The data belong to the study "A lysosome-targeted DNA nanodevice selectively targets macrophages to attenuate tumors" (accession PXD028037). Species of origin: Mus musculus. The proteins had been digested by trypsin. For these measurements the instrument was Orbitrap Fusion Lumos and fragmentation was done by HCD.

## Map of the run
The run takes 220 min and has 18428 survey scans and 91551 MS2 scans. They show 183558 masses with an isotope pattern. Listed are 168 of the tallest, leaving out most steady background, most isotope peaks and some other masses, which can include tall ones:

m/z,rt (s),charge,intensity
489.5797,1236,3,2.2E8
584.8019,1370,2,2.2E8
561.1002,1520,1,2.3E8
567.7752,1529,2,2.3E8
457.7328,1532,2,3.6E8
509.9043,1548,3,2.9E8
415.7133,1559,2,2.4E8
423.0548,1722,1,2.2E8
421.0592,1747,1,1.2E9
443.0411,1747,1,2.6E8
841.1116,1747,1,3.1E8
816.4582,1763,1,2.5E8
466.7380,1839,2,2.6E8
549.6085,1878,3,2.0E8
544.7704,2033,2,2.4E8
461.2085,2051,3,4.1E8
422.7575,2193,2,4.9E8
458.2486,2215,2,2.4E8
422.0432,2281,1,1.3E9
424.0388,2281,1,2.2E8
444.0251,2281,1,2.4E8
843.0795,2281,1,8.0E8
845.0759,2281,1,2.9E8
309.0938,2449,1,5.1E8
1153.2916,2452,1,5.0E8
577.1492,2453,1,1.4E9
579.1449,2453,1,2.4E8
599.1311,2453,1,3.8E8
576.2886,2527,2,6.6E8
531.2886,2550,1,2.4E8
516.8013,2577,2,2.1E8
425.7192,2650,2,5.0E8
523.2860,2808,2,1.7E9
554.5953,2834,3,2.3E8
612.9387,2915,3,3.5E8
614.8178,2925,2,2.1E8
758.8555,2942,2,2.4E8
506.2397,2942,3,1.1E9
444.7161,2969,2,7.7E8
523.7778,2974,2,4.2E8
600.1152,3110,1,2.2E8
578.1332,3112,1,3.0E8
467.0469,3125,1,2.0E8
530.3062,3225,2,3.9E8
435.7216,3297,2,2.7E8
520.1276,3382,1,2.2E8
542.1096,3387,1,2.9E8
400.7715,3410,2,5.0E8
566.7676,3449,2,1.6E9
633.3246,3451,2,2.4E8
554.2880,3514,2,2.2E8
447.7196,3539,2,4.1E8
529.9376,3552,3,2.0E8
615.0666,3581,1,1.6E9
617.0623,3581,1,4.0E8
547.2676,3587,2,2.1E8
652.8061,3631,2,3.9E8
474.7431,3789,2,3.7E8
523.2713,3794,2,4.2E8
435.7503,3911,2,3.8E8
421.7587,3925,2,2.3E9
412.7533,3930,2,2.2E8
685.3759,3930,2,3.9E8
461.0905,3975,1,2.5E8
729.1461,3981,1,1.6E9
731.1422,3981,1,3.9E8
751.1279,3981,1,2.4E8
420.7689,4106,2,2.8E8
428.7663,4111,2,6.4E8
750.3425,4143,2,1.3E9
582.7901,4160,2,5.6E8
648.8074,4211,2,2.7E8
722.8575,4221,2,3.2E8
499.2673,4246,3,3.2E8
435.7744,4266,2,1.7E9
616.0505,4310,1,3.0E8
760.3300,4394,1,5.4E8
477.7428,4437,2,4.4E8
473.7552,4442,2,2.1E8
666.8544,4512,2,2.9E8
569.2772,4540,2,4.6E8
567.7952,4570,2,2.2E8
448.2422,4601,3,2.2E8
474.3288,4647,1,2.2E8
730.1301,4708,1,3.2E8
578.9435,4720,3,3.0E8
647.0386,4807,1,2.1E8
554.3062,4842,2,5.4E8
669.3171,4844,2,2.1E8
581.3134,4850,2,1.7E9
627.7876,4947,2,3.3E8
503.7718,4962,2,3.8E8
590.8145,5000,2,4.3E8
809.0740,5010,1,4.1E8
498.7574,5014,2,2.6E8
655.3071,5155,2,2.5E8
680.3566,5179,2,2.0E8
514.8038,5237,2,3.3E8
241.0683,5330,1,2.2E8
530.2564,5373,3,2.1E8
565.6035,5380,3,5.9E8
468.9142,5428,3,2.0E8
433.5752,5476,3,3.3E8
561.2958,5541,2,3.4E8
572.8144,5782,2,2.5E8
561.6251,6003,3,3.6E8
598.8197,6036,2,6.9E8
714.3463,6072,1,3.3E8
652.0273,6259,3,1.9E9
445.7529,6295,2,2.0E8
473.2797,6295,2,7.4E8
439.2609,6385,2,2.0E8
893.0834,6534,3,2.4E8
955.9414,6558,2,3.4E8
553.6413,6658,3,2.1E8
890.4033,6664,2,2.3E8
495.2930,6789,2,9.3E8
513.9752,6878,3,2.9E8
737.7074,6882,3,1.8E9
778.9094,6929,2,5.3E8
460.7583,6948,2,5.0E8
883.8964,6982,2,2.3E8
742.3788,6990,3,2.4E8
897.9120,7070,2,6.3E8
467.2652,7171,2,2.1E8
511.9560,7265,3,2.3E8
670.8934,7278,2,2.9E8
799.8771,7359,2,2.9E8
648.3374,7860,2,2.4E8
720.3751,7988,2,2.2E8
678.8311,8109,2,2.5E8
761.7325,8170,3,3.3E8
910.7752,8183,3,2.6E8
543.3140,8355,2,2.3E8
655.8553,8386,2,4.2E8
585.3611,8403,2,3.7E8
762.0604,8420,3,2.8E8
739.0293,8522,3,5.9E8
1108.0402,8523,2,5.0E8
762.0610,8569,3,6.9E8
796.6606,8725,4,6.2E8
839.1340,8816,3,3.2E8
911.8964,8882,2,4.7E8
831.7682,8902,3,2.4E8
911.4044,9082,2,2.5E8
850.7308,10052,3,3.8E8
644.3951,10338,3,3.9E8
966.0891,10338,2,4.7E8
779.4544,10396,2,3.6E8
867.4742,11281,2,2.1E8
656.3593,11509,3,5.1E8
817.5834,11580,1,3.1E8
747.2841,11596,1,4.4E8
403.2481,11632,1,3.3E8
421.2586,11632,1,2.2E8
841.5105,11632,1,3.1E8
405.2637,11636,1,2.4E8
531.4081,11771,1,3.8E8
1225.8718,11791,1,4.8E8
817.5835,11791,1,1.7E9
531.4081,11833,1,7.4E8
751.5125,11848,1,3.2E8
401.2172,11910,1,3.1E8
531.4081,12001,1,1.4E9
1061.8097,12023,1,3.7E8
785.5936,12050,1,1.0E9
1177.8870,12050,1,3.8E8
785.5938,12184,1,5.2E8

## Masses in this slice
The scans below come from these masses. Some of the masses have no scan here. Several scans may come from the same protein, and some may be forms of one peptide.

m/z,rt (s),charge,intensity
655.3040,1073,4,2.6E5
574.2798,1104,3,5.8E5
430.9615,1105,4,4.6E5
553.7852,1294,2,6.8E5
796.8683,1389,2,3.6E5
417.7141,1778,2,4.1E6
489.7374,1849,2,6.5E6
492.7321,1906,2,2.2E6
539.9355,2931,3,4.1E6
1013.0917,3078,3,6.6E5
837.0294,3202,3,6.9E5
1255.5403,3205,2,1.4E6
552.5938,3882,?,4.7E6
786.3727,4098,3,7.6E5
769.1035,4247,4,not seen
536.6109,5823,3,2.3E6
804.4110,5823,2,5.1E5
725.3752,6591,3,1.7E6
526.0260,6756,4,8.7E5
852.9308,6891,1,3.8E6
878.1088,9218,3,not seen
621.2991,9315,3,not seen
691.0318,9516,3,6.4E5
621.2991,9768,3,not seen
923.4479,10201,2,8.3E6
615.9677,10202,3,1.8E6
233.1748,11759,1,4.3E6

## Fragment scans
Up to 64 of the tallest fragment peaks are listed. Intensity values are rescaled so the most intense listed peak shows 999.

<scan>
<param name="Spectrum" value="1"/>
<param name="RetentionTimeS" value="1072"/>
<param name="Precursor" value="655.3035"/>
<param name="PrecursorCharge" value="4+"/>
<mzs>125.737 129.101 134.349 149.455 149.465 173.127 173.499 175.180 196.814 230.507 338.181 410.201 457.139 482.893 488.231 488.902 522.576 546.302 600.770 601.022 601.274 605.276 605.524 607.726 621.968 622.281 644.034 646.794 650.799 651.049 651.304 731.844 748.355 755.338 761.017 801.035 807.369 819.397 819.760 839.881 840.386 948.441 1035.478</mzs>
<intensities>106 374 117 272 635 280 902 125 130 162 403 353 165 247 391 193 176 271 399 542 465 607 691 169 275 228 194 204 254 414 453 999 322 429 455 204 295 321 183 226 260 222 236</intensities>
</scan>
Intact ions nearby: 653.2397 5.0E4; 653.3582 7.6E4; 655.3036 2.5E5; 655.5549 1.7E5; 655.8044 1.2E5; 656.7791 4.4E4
Proposed peptide: SLHTNSN(deam)GKSEPQTTSEASDKENR (80%) / SLHTN(deam)SNGKSEPQTTSEASDKENR (10%)
Source protein: Crystallin beta-gamma domain containing 1 (Crybg1, A0A0G2JG52)
Fragment annotation (top candidate): y13^2 (731.844), y22^4 iso1 (605.524), y22^4 (605.276), y21^3 (761.017), parent-17^4 iso1 (651.304), b7 (755.338), parent-17^4 (651.049), b3 (338.181), y13^3 (488.231), y7^2 (410.201), y6 (748.355), y7 (819.397), a2 (173.127), y17^3 (621.968), y4 (546.302), y15^2 iso1 (840.386), parent-18^4 (650.799), y9 (1035.478), y15^2 (839.881), y8 (948.441)

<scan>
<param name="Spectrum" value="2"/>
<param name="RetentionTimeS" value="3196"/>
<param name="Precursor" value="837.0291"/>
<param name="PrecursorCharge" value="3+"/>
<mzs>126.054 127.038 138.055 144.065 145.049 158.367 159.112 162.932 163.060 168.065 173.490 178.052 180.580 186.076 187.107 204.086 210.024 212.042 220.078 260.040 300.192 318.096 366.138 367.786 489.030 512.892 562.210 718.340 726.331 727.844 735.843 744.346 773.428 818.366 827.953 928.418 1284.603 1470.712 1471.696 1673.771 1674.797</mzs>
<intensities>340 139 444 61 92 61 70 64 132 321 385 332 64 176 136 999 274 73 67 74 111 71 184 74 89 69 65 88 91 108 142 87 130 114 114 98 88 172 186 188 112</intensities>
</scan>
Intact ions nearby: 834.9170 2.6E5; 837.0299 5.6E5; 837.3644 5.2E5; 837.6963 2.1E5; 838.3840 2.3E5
Proposed peptide: SVLENTTSYEEAK plus an N-glycan near 1038 Da; its composition is open (90%)
Source protein: Acid ceramidase (Asah1, Q9WV54)
Fragment annotation: HexNAc oxonium (204.086), HexNAc fragment oxonium (138.055), HexNAc-2H2O oxonium (168.065), Y1 (1673.771), HexHexNAc oxonium (366.138), HexNAc-H2O oxonium (186.076), Y0 (1470.712), Y0^2 (735.843), b2 (187.107), b3 (300.192), y8 (928.418), y6 (726.331), y11 (1284.603), a2 (159.112), HexNAc fragment oxonium (144.065)

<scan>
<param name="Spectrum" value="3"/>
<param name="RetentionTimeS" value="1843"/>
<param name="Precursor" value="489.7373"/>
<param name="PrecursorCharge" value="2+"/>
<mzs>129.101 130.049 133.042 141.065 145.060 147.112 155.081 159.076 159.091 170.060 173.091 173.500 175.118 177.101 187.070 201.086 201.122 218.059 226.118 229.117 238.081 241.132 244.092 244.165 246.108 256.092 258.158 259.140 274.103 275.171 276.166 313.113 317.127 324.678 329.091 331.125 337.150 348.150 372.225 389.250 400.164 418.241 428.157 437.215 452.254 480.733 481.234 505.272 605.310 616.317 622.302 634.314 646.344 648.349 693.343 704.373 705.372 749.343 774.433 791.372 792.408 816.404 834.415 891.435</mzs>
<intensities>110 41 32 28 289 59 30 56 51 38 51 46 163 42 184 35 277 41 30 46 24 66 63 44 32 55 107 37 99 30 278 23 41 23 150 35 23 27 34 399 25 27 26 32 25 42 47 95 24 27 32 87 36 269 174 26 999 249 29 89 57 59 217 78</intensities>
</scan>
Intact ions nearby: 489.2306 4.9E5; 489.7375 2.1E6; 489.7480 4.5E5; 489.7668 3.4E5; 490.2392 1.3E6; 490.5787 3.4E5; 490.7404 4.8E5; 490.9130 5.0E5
Proposed peptide: SGEGC(cam)VITR (99%)
Source protein: Acid ceramidase (Asah1, Q9WV54)
Fragment annotation: y6 (705.372), y3 (389.250), b2 (145.060), y2 (276.166), y5 (648.349), y7 (834.415), internal GE (187.070), y1 (175.118), y2-18 (258.158), b3 (274.103), y8 (891.435), internal GEG (244.092), y7-18 (816.404), internal GE-28 (159.076), b3-18 (256.092), parent-18^2 iso1 (481.234), parent-18^2 (480.733), internal GC(cam) (218.059), internal GC(cam)V (317.127), y2-17 (259.140), b4 (331.125), y3-17 (372.225), immonium C(cam) (133.042), y8-18^2 (437.215), a3 (246.108), b4-18 (313.113), y5^2 (324.678)

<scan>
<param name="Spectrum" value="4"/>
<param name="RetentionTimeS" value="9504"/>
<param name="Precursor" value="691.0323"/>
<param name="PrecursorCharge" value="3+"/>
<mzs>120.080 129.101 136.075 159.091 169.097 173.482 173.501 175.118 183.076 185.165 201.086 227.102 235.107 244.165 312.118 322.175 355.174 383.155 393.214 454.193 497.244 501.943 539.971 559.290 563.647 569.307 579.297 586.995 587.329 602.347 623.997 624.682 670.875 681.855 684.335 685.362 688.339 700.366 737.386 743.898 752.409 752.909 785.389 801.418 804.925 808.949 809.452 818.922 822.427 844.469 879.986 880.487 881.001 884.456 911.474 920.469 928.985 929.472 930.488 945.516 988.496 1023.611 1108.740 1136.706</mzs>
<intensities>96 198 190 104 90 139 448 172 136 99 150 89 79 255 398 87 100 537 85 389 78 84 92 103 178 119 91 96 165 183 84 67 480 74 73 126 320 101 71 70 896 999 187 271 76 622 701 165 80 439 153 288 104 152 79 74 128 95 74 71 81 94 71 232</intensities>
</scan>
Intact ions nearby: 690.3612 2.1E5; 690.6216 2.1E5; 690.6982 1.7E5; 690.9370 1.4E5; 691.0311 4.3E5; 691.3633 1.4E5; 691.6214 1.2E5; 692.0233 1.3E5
Proposed peptide: EAKPALKSSVETQPAEEVR at M+2 (40%)
Source protein: Band 4.1-like protein 2 (Epb41l2, O70318), if the peptide is right
Fragment annotation: y1 (175.118), b2 (201.086), b2-18 (183.076), b13^2 (685.362), y6 (700.366), y8 (929.472), y10^2 (579.297), y15^2 (822.427), y8-18 (911.474)

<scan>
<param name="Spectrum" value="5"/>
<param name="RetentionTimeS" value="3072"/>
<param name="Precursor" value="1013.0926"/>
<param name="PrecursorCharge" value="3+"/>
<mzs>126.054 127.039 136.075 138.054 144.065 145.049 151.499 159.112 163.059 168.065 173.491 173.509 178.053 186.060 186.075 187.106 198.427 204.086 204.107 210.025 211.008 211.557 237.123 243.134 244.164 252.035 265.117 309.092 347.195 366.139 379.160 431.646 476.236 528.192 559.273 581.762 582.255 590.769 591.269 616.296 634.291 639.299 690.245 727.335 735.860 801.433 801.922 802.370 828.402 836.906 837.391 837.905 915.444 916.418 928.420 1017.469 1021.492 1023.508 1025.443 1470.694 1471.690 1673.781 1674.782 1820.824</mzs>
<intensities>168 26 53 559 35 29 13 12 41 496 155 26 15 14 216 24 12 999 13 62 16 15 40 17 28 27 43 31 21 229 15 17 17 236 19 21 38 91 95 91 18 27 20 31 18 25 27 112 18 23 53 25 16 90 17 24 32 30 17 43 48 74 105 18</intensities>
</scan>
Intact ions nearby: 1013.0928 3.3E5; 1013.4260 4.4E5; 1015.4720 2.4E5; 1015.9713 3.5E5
Proposed peptide: SVLENTTSYEEAK plus an N-glycan near 1566 Da; its composition is open, taking the precursor as the M+1 isotope peak (90%)
Source protein: Acid ceramidase (Asah1, Q9WV54)
Fragment annotation: HexNAc oxonium (204.086), HexNAc fragment oxonium (138.054), HexNAc-2H2O oxonium (168.065), Hex2HexNAc oxonium (528.192), HexHexNAc oxonium (366.139), HexNAc-H2O oxonium (186.075), Y1 iso1 (1674.782), Y1 (1673.781), immonium Y (136.075), Y1^2 (837.391), Y0 iso1 (1471.690), Y0 (1470.694), HexNAc fragment oxonium (144.065), y5 (639.299), b2 (187.106), y3 (347.195), y11-17^2 (634.291), Y0^2 (735.860), y8 (928.420), y4 (476.236), y9-17 (1025.443), internal LE (243.134), a2 (159.112)

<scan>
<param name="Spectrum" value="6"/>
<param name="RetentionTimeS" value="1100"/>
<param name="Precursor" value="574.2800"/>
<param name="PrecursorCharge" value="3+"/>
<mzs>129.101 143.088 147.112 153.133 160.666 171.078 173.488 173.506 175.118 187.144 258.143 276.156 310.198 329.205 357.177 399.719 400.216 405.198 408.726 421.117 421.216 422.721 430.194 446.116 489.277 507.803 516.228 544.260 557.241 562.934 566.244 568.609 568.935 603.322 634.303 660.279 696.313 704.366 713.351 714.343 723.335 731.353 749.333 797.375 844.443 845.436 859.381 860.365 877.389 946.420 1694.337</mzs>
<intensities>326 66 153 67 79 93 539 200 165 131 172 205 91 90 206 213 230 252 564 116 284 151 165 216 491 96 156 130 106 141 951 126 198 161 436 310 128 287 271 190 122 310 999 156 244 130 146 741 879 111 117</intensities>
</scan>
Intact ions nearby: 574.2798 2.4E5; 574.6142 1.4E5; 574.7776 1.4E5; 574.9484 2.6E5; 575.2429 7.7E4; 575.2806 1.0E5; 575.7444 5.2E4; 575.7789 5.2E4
Proposed peptide: KDKEETIQDTQEEK (99%)
Source protein: Band 4.1-like protein 2 (Epb41l2, O70318)
Fragment annotation: y6 (749.333), y7 (877.389), y7-17 (860.365), y5 (634.303), y1-18 (129.101), b6 (731.353), b6-18 (713.351), y3 (405.198), b7 (844.443), b6-18^2 (357.177), y2 (276.156), b6-17 (714.343), y2-18 (258.143), y7-18^2 (430.194), y4-17 (516.228), y1 (147.112), b7^2 (422.721), y7-18 (859.381), b9^2 (544.260), parent-17^3 (568.609), b12^2 (723.335)

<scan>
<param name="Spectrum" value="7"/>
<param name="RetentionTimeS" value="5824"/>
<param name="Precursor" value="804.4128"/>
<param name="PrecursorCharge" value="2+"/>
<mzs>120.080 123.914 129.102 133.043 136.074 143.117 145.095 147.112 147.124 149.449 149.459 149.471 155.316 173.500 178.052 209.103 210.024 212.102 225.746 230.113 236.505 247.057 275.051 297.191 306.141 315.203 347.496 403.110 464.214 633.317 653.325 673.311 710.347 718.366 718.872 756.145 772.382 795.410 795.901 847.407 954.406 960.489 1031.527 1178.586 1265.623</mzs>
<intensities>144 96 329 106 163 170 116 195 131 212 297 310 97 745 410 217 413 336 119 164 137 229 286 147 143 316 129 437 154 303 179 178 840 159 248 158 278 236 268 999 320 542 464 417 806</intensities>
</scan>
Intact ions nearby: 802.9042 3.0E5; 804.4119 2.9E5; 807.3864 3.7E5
Proposed peptide: ATGISFAIHGNFSGTK (99%)
Source protein: Splicing factor 3B subunit 3 (Sf3b3, Q921M3)
Fragment annotation: y8 (847.407), y7 (710.347), y12 (1265.623), y9 (960.489), y10 (1031.527), y11 (1178.586), b3-18 (212.102), y1-18 (129.102), y12^2 (633.317), parent-17^2 (795.901), y14^2 iso1 (718.872), parent-18^2 (795.410), y1 (147.112), y6 (653.325), b3 (230.113), y14^2 (718.366), immonium F (120.080), a2 (145.095)

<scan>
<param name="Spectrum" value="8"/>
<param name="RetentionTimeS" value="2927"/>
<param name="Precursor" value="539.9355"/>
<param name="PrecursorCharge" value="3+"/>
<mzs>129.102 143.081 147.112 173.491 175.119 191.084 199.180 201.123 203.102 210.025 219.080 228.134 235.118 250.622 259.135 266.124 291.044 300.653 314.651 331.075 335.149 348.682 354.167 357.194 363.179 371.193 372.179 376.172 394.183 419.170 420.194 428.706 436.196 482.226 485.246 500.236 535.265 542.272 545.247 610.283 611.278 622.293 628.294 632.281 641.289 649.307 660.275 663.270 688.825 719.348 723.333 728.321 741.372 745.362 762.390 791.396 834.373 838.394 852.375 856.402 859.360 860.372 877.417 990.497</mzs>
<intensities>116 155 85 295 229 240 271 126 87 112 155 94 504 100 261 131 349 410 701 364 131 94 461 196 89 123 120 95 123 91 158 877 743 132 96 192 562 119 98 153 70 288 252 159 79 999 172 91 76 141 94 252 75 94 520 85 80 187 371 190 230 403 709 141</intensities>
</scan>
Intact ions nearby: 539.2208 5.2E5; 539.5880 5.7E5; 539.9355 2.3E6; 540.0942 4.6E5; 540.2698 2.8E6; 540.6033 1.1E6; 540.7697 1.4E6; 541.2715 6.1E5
Proposed peptide: unassigned

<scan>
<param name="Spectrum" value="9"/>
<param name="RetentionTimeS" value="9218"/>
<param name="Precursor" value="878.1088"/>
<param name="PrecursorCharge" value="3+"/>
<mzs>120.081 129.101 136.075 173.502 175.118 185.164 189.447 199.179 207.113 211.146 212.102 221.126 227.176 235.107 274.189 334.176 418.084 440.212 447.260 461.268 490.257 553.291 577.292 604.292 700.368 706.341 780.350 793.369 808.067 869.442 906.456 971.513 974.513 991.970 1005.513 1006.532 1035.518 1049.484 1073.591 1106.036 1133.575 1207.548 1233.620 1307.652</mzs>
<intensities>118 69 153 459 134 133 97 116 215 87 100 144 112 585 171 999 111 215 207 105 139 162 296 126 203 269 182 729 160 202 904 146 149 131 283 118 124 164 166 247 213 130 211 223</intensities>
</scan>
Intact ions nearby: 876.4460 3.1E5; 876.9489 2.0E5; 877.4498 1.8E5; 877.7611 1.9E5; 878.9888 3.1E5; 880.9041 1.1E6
Proposed peptide: SFVLPVENPQDVSSQVISESSEVR (99%)
Source protein: Crystallin beta-gamma domain containing 1 (Crybg1, A0A0G2JG52)
Fragment annotation: b3 (334.176), y8 (906.456), y7 (793.369), b2 (235.107), y5 (577.292), y9 (1005.513), y6 (706.341), y12 (1307.652), a2 (207.113), internal PVEN (440.212), y10 (1133.575), b4 (447.260), b8-17 (869.442), y2 (274.189), y4 (490.257), y1 (175.118), immonium F (120.081), internal NP (212.102), internal LP (211.146)

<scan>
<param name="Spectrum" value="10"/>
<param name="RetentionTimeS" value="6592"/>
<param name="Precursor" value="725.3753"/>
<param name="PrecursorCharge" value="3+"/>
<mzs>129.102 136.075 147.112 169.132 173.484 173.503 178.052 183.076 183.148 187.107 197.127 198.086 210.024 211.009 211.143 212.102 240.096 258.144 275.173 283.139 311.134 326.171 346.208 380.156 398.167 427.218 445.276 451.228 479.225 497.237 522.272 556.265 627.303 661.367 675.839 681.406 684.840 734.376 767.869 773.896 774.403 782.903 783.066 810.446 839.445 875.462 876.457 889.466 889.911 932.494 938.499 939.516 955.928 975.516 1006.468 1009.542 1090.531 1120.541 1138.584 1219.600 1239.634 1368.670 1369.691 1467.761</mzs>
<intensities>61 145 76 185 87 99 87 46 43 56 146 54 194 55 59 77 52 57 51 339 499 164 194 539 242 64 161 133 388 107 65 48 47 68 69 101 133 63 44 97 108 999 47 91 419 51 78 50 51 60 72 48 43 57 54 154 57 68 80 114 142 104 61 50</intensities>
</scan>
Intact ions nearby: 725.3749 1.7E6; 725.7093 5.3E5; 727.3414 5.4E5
Proposed peptide: (pyro)-QAGASVLPVETEAQEHVVAQK (99%)
Source protein: Band 4.1-like protein 2 (Epb41l2, O70318)
Fragment annotation: y14^2 (782.903), b5-18 (380.156), b4 (311.134), y15^2 (839.445), b6-18 (479.225), a4 (283.139), b5 (398.167), y3 (346.208), internal PV-28 (169.132), internal PVE (326.171), y4 (445.276), y9 (1009.542), internal PV (197.127), y11 (1239.634), y12^2 (684.840), y14-18^2 iso1 (774.403), b6 (497.237), y12 (1368.670), y6 (681.406), y14-18^2 (773.896), y7 (810.446), y10 (1138.584), a3 (212.102), y1 (147.112), y8 (938.499), y12-18^2 (675.839), internal PVET (427.218), y13^2 (734.376), y1-18 (129.102), y17^2 (932.494), internal LP (211.143), y2-17 (258.144), internal SV (187.107), b3 (240.096), y2 (275.173), y13 (1467.761), internal PVETE (556.265), b2 (183.076), internal LP-28 (183.148)

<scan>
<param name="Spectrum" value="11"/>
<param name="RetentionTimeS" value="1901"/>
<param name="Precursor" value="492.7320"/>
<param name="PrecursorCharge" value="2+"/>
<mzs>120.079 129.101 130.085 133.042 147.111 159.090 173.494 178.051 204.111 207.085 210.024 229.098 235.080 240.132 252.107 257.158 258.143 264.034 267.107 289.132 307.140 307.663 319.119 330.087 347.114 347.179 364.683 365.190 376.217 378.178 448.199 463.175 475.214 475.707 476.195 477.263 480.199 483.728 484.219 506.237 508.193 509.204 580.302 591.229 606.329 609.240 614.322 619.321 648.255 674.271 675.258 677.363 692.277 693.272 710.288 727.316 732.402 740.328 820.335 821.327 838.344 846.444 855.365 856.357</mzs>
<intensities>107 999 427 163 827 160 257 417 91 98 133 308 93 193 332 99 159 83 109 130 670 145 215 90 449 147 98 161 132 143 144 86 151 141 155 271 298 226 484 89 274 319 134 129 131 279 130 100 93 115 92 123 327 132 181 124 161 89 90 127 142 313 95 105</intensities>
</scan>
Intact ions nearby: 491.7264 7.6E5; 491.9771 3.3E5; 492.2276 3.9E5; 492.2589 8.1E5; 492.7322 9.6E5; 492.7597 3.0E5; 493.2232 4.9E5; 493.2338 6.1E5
Proposed peptide: C(pyrocam)LNHTTQK (75%)
Source protein: Acid ceramidase (Asah1, Q9WV54), if the peptide is right
Fragment annotation: y1-18 (129.101), y1 (147.111), parent-17^2 (484.219), y1-17 (130.085), b6-18 (692.277), a2 (229.098), a4 (480.199), b5 (609.240), b4 (508.193), y4 (477.263), parent-18^2 (483.728), b6 (710.288), internal LNH (365.190), y2-17 (258.143), y5^2 (307.663), b7 (838.344), y3 (376.217), y5 (614.322), b5-18 (591.229), b7-17 (821.327), y2-18 (257.158), y6^2 (364.683), b7-18 (820.335)

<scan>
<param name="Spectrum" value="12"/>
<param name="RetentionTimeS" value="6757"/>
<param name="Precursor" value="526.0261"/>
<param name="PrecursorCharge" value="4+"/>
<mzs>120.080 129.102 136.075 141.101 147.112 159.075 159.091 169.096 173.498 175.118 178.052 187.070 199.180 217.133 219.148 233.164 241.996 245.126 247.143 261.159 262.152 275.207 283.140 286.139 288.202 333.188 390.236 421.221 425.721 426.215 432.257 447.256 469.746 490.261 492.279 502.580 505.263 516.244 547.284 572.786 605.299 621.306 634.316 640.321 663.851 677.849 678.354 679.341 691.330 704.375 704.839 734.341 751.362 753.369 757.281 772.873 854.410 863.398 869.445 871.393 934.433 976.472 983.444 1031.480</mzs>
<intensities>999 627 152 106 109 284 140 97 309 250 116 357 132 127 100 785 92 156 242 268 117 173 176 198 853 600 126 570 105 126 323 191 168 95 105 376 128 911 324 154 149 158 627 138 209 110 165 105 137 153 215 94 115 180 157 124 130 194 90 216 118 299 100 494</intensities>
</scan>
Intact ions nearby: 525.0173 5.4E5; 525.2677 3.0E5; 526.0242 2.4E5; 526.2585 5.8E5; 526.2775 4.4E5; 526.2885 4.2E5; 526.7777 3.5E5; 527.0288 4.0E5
Proposed peptide: KYSIFTEKDEILSDVASR (99%)
Source protein: Cysteine protease (Atg4b, A0A0R4J065)
Fragment annotation: immonium F (120.080), y6 (634.316), y3 (333.188), y5 (547.284), y4 (432.257), y1 (175.118), internal DVA (286.139), b11^2 iso1 (678.354), b10^2 (621.306), y2-17 (245.126), immonium Y (136.075), b7-18^2 (426.215), y2 (262.152), b11^2 (677.849), b4 (492.279), b8-18^2 (490.261), b7 (869.445)

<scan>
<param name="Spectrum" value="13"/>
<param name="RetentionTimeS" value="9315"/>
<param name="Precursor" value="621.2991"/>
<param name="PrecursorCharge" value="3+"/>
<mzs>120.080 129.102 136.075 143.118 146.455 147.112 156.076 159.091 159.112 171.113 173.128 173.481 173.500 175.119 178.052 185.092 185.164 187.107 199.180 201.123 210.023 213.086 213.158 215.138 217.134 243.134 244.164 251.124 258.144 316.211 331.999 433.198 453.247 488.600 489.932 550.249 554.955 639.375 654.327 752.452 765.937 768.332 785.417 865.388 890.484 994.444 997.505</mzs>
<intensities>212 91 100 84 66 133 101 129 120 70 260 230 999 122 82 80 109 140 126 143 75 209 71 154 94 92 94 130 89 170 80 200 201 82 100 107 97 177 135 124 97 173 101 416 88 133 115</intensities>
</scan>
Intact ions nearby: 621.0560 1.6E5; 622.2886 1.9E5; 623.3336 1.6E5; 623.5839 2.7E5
Proposed peptide: LPGM(ox)IGSLPDPFGEEMR (90%)
Source protein: Acid ceramidase (Asah1, Q9WV54)
Fragment annotation: y7 (865.388), immonium F (120.080), y7^2 (433.198), y6 (768.332), b7-18 (654.327), y1 (175.119), b10 (997.505), b8 (785.417), internal IGS (258.144)

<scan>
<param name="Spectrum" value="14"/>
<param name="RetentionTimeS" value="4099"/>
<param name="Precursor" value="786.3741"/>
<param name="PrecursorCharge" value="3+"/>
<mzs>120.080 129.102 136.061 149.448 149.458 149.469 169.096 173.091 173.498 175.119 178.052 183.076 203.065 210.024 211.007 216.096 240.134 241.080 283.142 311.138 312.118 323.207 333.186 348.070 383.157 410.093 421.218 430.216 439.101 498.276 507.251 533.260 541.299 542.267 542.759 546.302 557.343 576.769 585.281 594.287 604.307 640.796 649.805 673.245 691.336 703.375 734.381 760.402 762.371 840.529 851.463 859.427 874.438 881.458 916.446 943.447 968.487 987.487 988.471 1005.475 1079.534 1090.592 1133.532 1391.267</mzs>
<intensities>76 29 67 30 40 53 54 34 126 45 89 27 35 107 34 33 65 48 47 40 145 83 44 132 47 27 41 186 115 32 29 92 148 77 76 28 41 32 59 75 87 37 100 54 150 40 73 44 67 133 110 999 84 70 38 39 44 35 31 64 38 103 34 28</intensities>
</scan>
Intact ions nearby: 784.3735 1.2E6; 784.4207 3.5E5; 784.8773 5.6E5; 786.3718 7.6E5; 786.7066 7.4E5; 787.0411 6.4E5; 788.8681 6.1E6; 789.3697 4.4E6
Proposed peptide: EAPPKPQDAFSDSQPASAAESAR (90%)
Source protein: Crystallin beta-gamma domain containing 1 (Crybg1, A0A0G2JG52)
Fragment annotation: y9 (859.427), y9^2 (430.216), y7 (691.336), y5 (533.260), y6 (604.307), internal PPK (323.207), immonium F (120.080), y8 (762.371), y1 (175.119), y3 (333.186), y9-18^2 (421.218), b9-18 (916.446), y10 (987.487), a2 (173.091), b2-18 (183.076)
Further peaks fit a co-eluting peptide: FYEQMNGPVTSGSR (2+), giving b2 (311.138), y5 (507.251), y7 (703.375), y9 (874.438), y10 (1005.475), y11 (1133.532)

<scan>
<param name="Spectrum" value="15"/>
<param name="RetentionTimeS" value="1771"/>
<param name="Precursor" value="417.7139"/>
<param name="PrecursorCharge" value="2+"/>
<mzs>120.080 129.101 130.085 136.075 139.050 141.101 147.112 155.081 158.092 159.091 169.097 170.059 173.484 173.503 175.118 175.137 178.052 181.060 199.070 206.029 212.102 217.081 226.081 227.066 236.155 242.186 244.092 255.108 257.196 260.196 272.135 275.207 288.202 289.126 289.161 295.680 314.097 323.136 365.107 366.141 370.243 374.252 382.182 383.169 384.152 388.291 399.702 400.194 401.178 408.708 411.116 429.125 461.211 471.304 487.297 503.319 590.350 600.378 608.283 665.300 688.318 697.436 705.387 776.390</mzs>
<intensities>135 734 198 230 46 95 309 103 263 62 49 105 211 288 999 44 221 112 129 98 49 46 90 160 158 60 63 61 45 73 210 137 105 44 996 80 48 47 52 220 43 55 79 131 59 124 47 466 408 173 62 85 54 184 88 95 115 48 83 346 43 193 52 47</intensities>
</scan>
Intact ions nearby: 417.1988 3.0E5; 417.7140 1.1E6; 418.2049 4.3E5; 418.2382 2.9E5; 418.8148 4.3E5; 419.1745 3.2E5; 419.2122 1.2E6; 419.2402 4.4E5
Proposed peptide: ESDDLKK (90%)
Source protein: EF-hand calcium binding domain 3 (Efcab3, A0A1D5RLM8)
Fragment annotation: y1-18 (129.101), y1 (147.112), y1-17 (130.085), parent-18^2 (408.708), y2 (275.207), b2-18 (199.070), y3 (388.291), y4 (503.319), b4-18 (429.125), b3-18 (314.097), b2 (217.081), y2-18 (257.196), b6 (688.318)

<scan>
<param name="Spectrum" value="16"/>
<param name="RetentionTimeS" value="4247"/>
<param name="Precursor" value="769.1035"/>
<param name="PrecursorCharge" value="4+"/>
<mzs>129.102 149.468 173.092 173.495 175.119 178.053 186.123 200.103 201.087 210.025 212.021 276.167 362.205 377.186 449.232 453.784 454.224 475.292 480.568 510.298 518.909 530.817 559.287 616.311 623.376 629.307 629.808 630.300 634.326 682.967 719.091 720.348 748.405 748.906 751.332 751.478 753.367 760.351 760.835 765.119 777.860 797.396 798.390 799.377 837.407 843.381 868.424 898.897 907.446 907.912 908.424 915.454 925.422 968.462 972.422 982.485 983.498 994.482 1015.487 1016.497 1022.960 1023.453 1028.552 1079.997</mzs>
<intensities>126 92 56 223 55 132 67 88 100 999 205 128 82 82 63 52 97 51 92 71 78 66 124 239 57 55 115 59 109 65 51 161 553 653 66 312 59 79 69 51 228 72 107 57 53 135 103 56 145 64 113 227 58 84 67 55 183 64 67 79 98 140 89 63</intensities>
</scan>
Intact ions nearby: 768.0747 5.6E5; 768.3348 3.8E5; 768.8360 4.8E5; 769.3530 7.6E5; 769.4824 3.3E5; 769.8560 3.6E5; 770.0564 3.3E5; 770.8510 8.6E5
Proposed peptide: AEVGKDESVITEEMN(deam)GKEMSPGHGPGETR at M+1 (90%)
Source protein: Band 4.1-like protein 2 (Epb41l2, O70318)
Fragment annotation: y6 (616.311), y15^2 (777.860), b9 (915.454), y14^2 (720.348), y9 (907.446), y19^2 iso1 (1023.453), y16^2 (843.381), y2 (276.167), y5 (559.287), b12^2 (629.808), b2 (201.087), y19^2 (1022.960), y9^2 (454.224), y14^3 (480.568), b10 (1028.552), y7^2 (377.186), y15^3 (518.909), y18^2 (972.422), b14-17^2 (751.332), y10 (994.482), y17^2 (907.912), b9-18^2 (449.232), y7 (753.367), a2 (173.092), y17-18^2 (898.897), y1 (175.119)

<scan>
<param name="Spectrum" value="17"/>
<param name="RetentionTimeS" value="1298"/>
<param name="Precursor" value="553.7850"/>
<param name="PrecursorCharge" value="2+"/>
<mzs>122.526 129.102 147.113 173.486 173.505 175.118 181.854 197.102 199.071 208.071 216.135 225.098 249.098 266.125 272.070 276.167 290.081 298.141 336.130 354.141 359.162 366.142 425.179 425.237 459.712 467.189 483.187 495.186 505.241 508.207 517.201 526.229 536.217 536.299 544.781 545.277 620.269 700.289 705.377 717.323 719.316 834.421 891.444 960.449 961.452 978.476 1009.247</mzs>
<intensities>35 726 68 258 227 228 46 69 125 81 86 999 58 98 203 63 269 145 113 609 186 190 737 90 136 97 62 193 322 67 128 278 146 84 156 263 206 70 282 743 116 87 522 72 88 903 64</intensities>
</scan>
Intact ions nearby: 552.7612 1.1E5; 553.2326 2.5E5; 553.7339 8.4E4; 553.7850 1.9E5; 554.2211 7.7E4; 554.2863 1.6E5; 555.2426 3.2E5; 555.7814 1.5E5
Against scan 3, the neutral mass is about 128.10 Da heavier. Shared peaks include that scan's y1, y2, y6, y7 and y8.
Proposed peptide: KSGEGC(cam)VITR (99%)
Source protein: Acid ceramidase (Asah1, Q9WV54)
Fragment annotation: y9 (978.476), y8 (891.444), y6 (705.377), parent-17^2 (545.277), y1 (175.118), parent-18^2 (544.781), y9-17 (961.452), y7 (834.421), b2 (216.135), y2 (276.167)

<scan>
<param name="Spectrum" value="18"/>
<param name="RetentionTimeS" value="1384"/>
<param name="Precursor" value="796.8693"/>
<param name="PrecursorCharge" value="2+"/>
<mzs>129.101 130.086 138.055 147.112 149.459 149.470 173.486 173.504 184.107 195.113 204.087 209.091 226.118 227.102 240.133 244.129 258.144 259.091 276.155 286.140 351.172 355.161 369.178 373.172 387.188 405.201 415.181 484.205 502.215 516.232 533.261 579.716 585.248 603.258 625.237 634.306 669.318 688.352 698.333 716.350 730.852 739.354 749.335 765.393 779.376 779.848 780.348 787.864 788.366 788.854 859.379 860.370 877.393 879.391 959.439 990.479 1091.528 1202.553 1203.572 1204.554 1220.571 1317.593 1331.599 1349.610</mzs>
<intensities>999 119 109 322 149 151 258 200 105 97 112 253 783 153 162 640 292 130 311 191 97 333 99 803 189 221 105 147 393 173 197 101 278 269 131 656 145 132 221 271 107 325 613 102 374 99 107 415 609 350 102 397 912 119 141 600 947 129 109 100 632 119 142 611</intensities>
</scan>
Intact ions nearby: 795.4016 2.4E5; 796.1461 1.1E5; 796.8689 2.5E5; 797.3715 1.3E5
Relative to scan 6, the neutral mass is about 128.09 Da lighter. Shared peaks include scan 6's y1, y2, y3, y5, y6 and y7. Moved by the same mass: that scan's b6 to 603.258 (b5 here), b7 to 716.350 (b6 here).
Proposed peptide: DKEETIQDTQEEK (99%)
Source protein: Band 4.1-like protein 2 (Epb41l2, O70318)
Fragment annotation: y1-18 (129.101), y9 (1091.528), y7 (877.393), b3 (373.172), b2-18 (226.118), y5 (634.306), b2 (244.129), y10 (1220.571), y6 (749.335), y11 (1349.610), parent-17^2 (788.366), y8 (990.479), parent-18^2 (787.864), y7-17 (860.370), b4 (502.215), b3-18 (355.161), y12^2 (739.354), y1 (147.112), y2 (276.155), y2-18 (258.144), b5-18 (585.248), b6 (716.350), b5 (603.258), y3 (405.201), b6-18 (698.333), y4 (533.261), y3-18 (387.188), y4-17 (516.232), b2-17 (227.102), b4-18 (484.205), y11-18 (1331.599), b8 (959.439), a6 (688.352), internal EE (259.091), y10-18 (1202.553), y1-17 (130.086), b11 (1317.593), y12-17^2 (730.852), y7-18 (859.379)

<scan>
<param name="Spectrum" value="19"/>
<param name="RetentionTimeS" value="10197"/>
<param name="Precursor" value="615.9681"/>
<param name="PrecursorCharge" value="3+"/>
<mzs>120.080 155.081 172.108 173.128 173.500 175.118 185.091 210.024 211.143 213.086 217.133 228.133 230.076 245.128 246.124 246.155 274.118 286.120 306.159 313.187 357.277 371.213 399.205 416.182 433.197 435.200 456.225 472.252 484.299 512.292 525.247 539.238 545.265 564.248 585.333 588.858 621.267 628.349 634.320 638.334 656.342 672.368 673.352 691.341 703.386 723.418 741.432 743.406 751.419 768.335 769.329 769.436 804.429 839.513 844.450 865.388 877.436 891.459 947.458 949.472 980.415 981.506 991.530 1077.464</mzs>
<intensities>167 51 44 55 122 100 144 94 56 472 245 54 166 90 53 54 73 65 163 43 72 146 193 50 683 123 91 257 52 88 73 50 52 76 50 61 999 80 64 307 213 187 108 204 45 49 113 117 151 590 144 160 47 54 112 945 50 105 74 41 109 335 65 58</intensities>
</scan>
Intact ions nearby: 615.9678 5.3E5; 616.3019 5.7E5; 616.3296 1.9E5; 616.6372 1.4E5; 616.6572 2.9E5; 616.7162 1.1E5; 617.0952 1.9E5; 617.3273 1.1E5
Relative to scan 13, this peptide measures about 15.99 Da lighter. The peaks in common include that scan's y1, y6, y7 and y7^2. Moved by the same mass: scan 13's b8 to 769.436, b10 to 981.506.
Proposed peptide: LPGMIGSLPDPFGEEMR (99%)
Source protein: Acid ceramidase (Asah1, Q9WV54)
Fragment annotation: y5 (621.267), y7 (865.388), y7^2 (433.197), y6 (768.335), internal PD (213.086), b10 (981.506), b7-18 (638.334), internal PF-28 (217.133), b7 (656.342), b4 (399.205), immonium F (120.080), y2 (306.159), b8 (769.436), b8-18 (751.419), a4 (371.213), internal PD-28 (185.091), y3 (435.200), a8 (741.432), y8 (980.415), y1 (175.118), internal PGMIG (456.225), internal PF (245.128), b5 (512.292), a7 (628.349), y4 (564.248), internal PGM (286.120), y9 (1077.464), b2 (211.143), internal PG (155.081), y9^2 (539.238)
Further peaks fit a co-eluting peptide: DNIQALSIFTASLPEAR (3+), giving b2 (230.076), y2 (246.155), y4 (472.252), y5 (585.333), y6 (672.368), y7 (743.406), y8 (844.450)

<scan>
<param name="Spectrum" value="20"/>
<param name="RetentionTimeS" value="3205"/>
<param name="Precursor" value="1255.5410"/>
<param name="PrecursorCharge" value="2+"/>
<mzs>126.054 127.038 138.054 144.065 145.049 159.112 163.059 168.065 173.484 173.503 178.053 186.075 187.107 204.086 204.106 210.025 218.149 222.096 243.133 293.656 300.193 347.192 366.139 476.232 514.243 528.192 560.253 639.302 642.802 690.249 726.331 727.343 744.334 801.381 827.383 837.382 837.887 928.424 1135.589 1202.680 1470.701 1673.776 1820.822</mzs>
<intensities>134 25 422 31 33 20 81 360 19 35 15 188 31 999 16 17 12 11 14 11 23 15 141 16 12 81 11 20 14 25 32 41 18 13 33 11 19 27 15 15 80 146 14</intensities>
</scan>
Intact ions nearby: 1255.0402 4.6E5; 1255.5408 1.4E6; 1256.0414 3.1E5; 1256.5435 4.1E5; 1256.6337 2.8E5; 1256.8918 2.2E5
Proposed peptide: SVLENTTSYEEAK with an N-glycan of about 1038 Da, composition not settled, taking the precursor as the M+1 isotope peak (90%)
Source protein: Acid ceramidase (Asah1, Q9WV54)
Fragment annotation: HexNAc oxonium (204.086), HexNAc fragment oxonium (138.054), HexNAc-2H2O oxonium (168.065), HexNAc-H2O oxonium (186.075), Y1 (1673.776), HexHexNAc oxonium (366.139), Hex2HexNAc oxonium (528.192), Y0 (1470.701), y7 (827.383), y6 (726.331), HexNAc fragment oxonium (144.065), b2 (187.107), y8 (928.424), b3 (300.193), y5 (639.302), a2 (159.112), Y1^2 iso1 (837.887), y4 (476.232), y3 (347.192), y11^2 (642.802), internal LE (243.133), y2 (218.149), Y1^2 (837.382)

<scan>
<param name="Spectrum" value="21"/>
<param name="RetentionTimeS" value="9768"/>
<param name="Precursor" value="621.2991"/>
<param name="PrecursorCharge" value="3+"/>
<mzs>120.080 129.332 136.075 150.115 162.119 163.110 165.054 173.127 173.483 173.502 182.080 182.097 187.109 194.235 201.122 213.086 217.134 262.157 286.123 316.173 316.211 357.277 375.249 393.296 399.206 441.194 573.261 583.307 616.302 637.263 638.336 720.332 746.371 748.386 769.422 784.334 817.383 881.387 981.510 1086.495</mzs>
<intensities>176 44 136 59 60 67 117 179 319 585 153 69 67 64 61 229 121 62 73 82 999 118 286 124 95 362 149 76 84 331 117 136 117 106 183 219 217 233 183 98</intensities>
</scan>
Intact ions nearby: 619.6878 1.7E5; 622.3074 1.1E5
Against scan 19, the neutral mass is about 15.99 Da heavier. Recurring here: that scan's b4, b8 and b10. Moved by the same mass, divided by the ion's charge: scan 19's y5 to 637.263, y6 to 784.334, y7 to 881.387, y7^2 to 441.194.
Proposed peptide: LPGMIGSLPDPFGEEM(ox)R (90%)
Source protein: Acid ceramidase (Asah1, Q9WV54)
Fragment annotation: y7^2 (441.194), y5 (637.263), y7 (881.387), y6 (784.334), y15-18^2 (817.383), b8 (769.422), b10 (981.510), immonium F (120.080), y5-64 (573.261), y6-64 (720.332), b7-18 (638.336), b4 (399.206), internal PGM (286.123)

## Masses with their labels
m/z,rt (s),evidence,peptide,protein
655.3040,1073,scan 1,SLHTNSN(deam)GKSEPQTTSEASDKENR (uncertain),Crybg1
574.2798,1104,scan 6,KDKEETIQDTQEEK,Epb41l2
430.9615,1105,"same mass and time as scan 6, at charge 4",KDKEETIQDTQEEK,Epb41l2
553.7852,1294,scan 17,KSGEGC(cam)VITR,Asah1
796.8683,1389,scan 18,DKEETIQDTQEEK,Epb41l2
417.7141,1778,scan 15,ESDDLKK,Efcab3
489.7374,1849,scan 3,SGEGC(cam)VITR,Asah1
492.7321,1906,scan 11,C(pyrocam)LNHTTQK (uncertain),"Asah1, if the peptide is right"
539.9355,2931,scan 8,no label,-
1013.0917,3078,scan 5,"SVLENTTSYEEAK with an N-glycan of about 1566 Da, composition not settled, taking the precursor as the M+1 isotope peak",Asah1
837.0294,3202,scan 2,SVLENTTSYEEAK plus an N-glycan near 1038 Da; its composition is open,Asah1
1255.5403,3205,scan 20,"SVLENTTSYEEAK, glycosylated (about 1038 Da of glycan, composition uncertain), taking the precursor as the M+1 isotope peak",Asah1
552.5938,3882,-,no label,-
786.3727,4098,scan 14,EAPPKPQDAFSDSQPASAAESAR,Crybg1
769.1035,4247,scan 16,AEVGKDESVITEEMN(deam)GKEMSPGHGPGETR at M+1,Epb41l2
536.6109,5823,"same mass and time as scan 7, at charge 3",ATGISFAIHGNFSGTK,Sf3b3
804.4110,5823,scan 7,ATGISFAIHGNFSGTK,Sf3b3
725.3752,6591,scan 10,(pyro)-QAGASVLPVETEAQEHVVAQK,Epb41l2
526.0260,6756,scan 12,KYSIFTEKDEILSDVASR,Atg4b
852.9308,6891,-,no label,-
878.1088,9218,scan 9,SFVLPVENPQDVSSQVISESSEVR,Crybg1
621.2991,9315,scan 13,LPGM(ox)IGSLPDPFGEEMR,Asah1
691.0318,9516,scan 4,EAKPALKSSVETQPAEEVR at M+2 (only a guess),"Epb41l2, if the peptide is right"
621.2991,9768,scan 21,LPGMIGSLPDPFGEEM(ox)R,Asah1
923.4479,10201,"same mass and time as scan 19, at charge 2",LPGMIGSLPDPFGEEMR,Asah1
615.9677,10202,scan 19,LPGMIGSLPDPFGEEMR,Asah1
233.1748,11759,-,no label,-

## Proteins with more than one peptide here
- Scans 1, 9 and 14: 3 peptides of Crystallin beta-gamma domain containing 1 (Crybg1, A0A0G2JG52). These scans cover residues 796-818, 907-930 and 1148-1171 of its 2065 residues.
- Scans 2, 3, 5, 13, 17, 19, 20 and 21: 4 peptides of Acid ceramidase (Asah1, Q9WV54). These scans cover residues 100-116, 254-266 and 286-295 of its 394 residues. Scan 11 may belong here too.
- Scans 6, 10, 16 and 18: 4 peptides of Band 4.1-like protein 2 (Epb41l2, O70318). These scans cover residues 164-177, 679-707 and 785-805 of its 988 residues. Scan 4 may belong here too.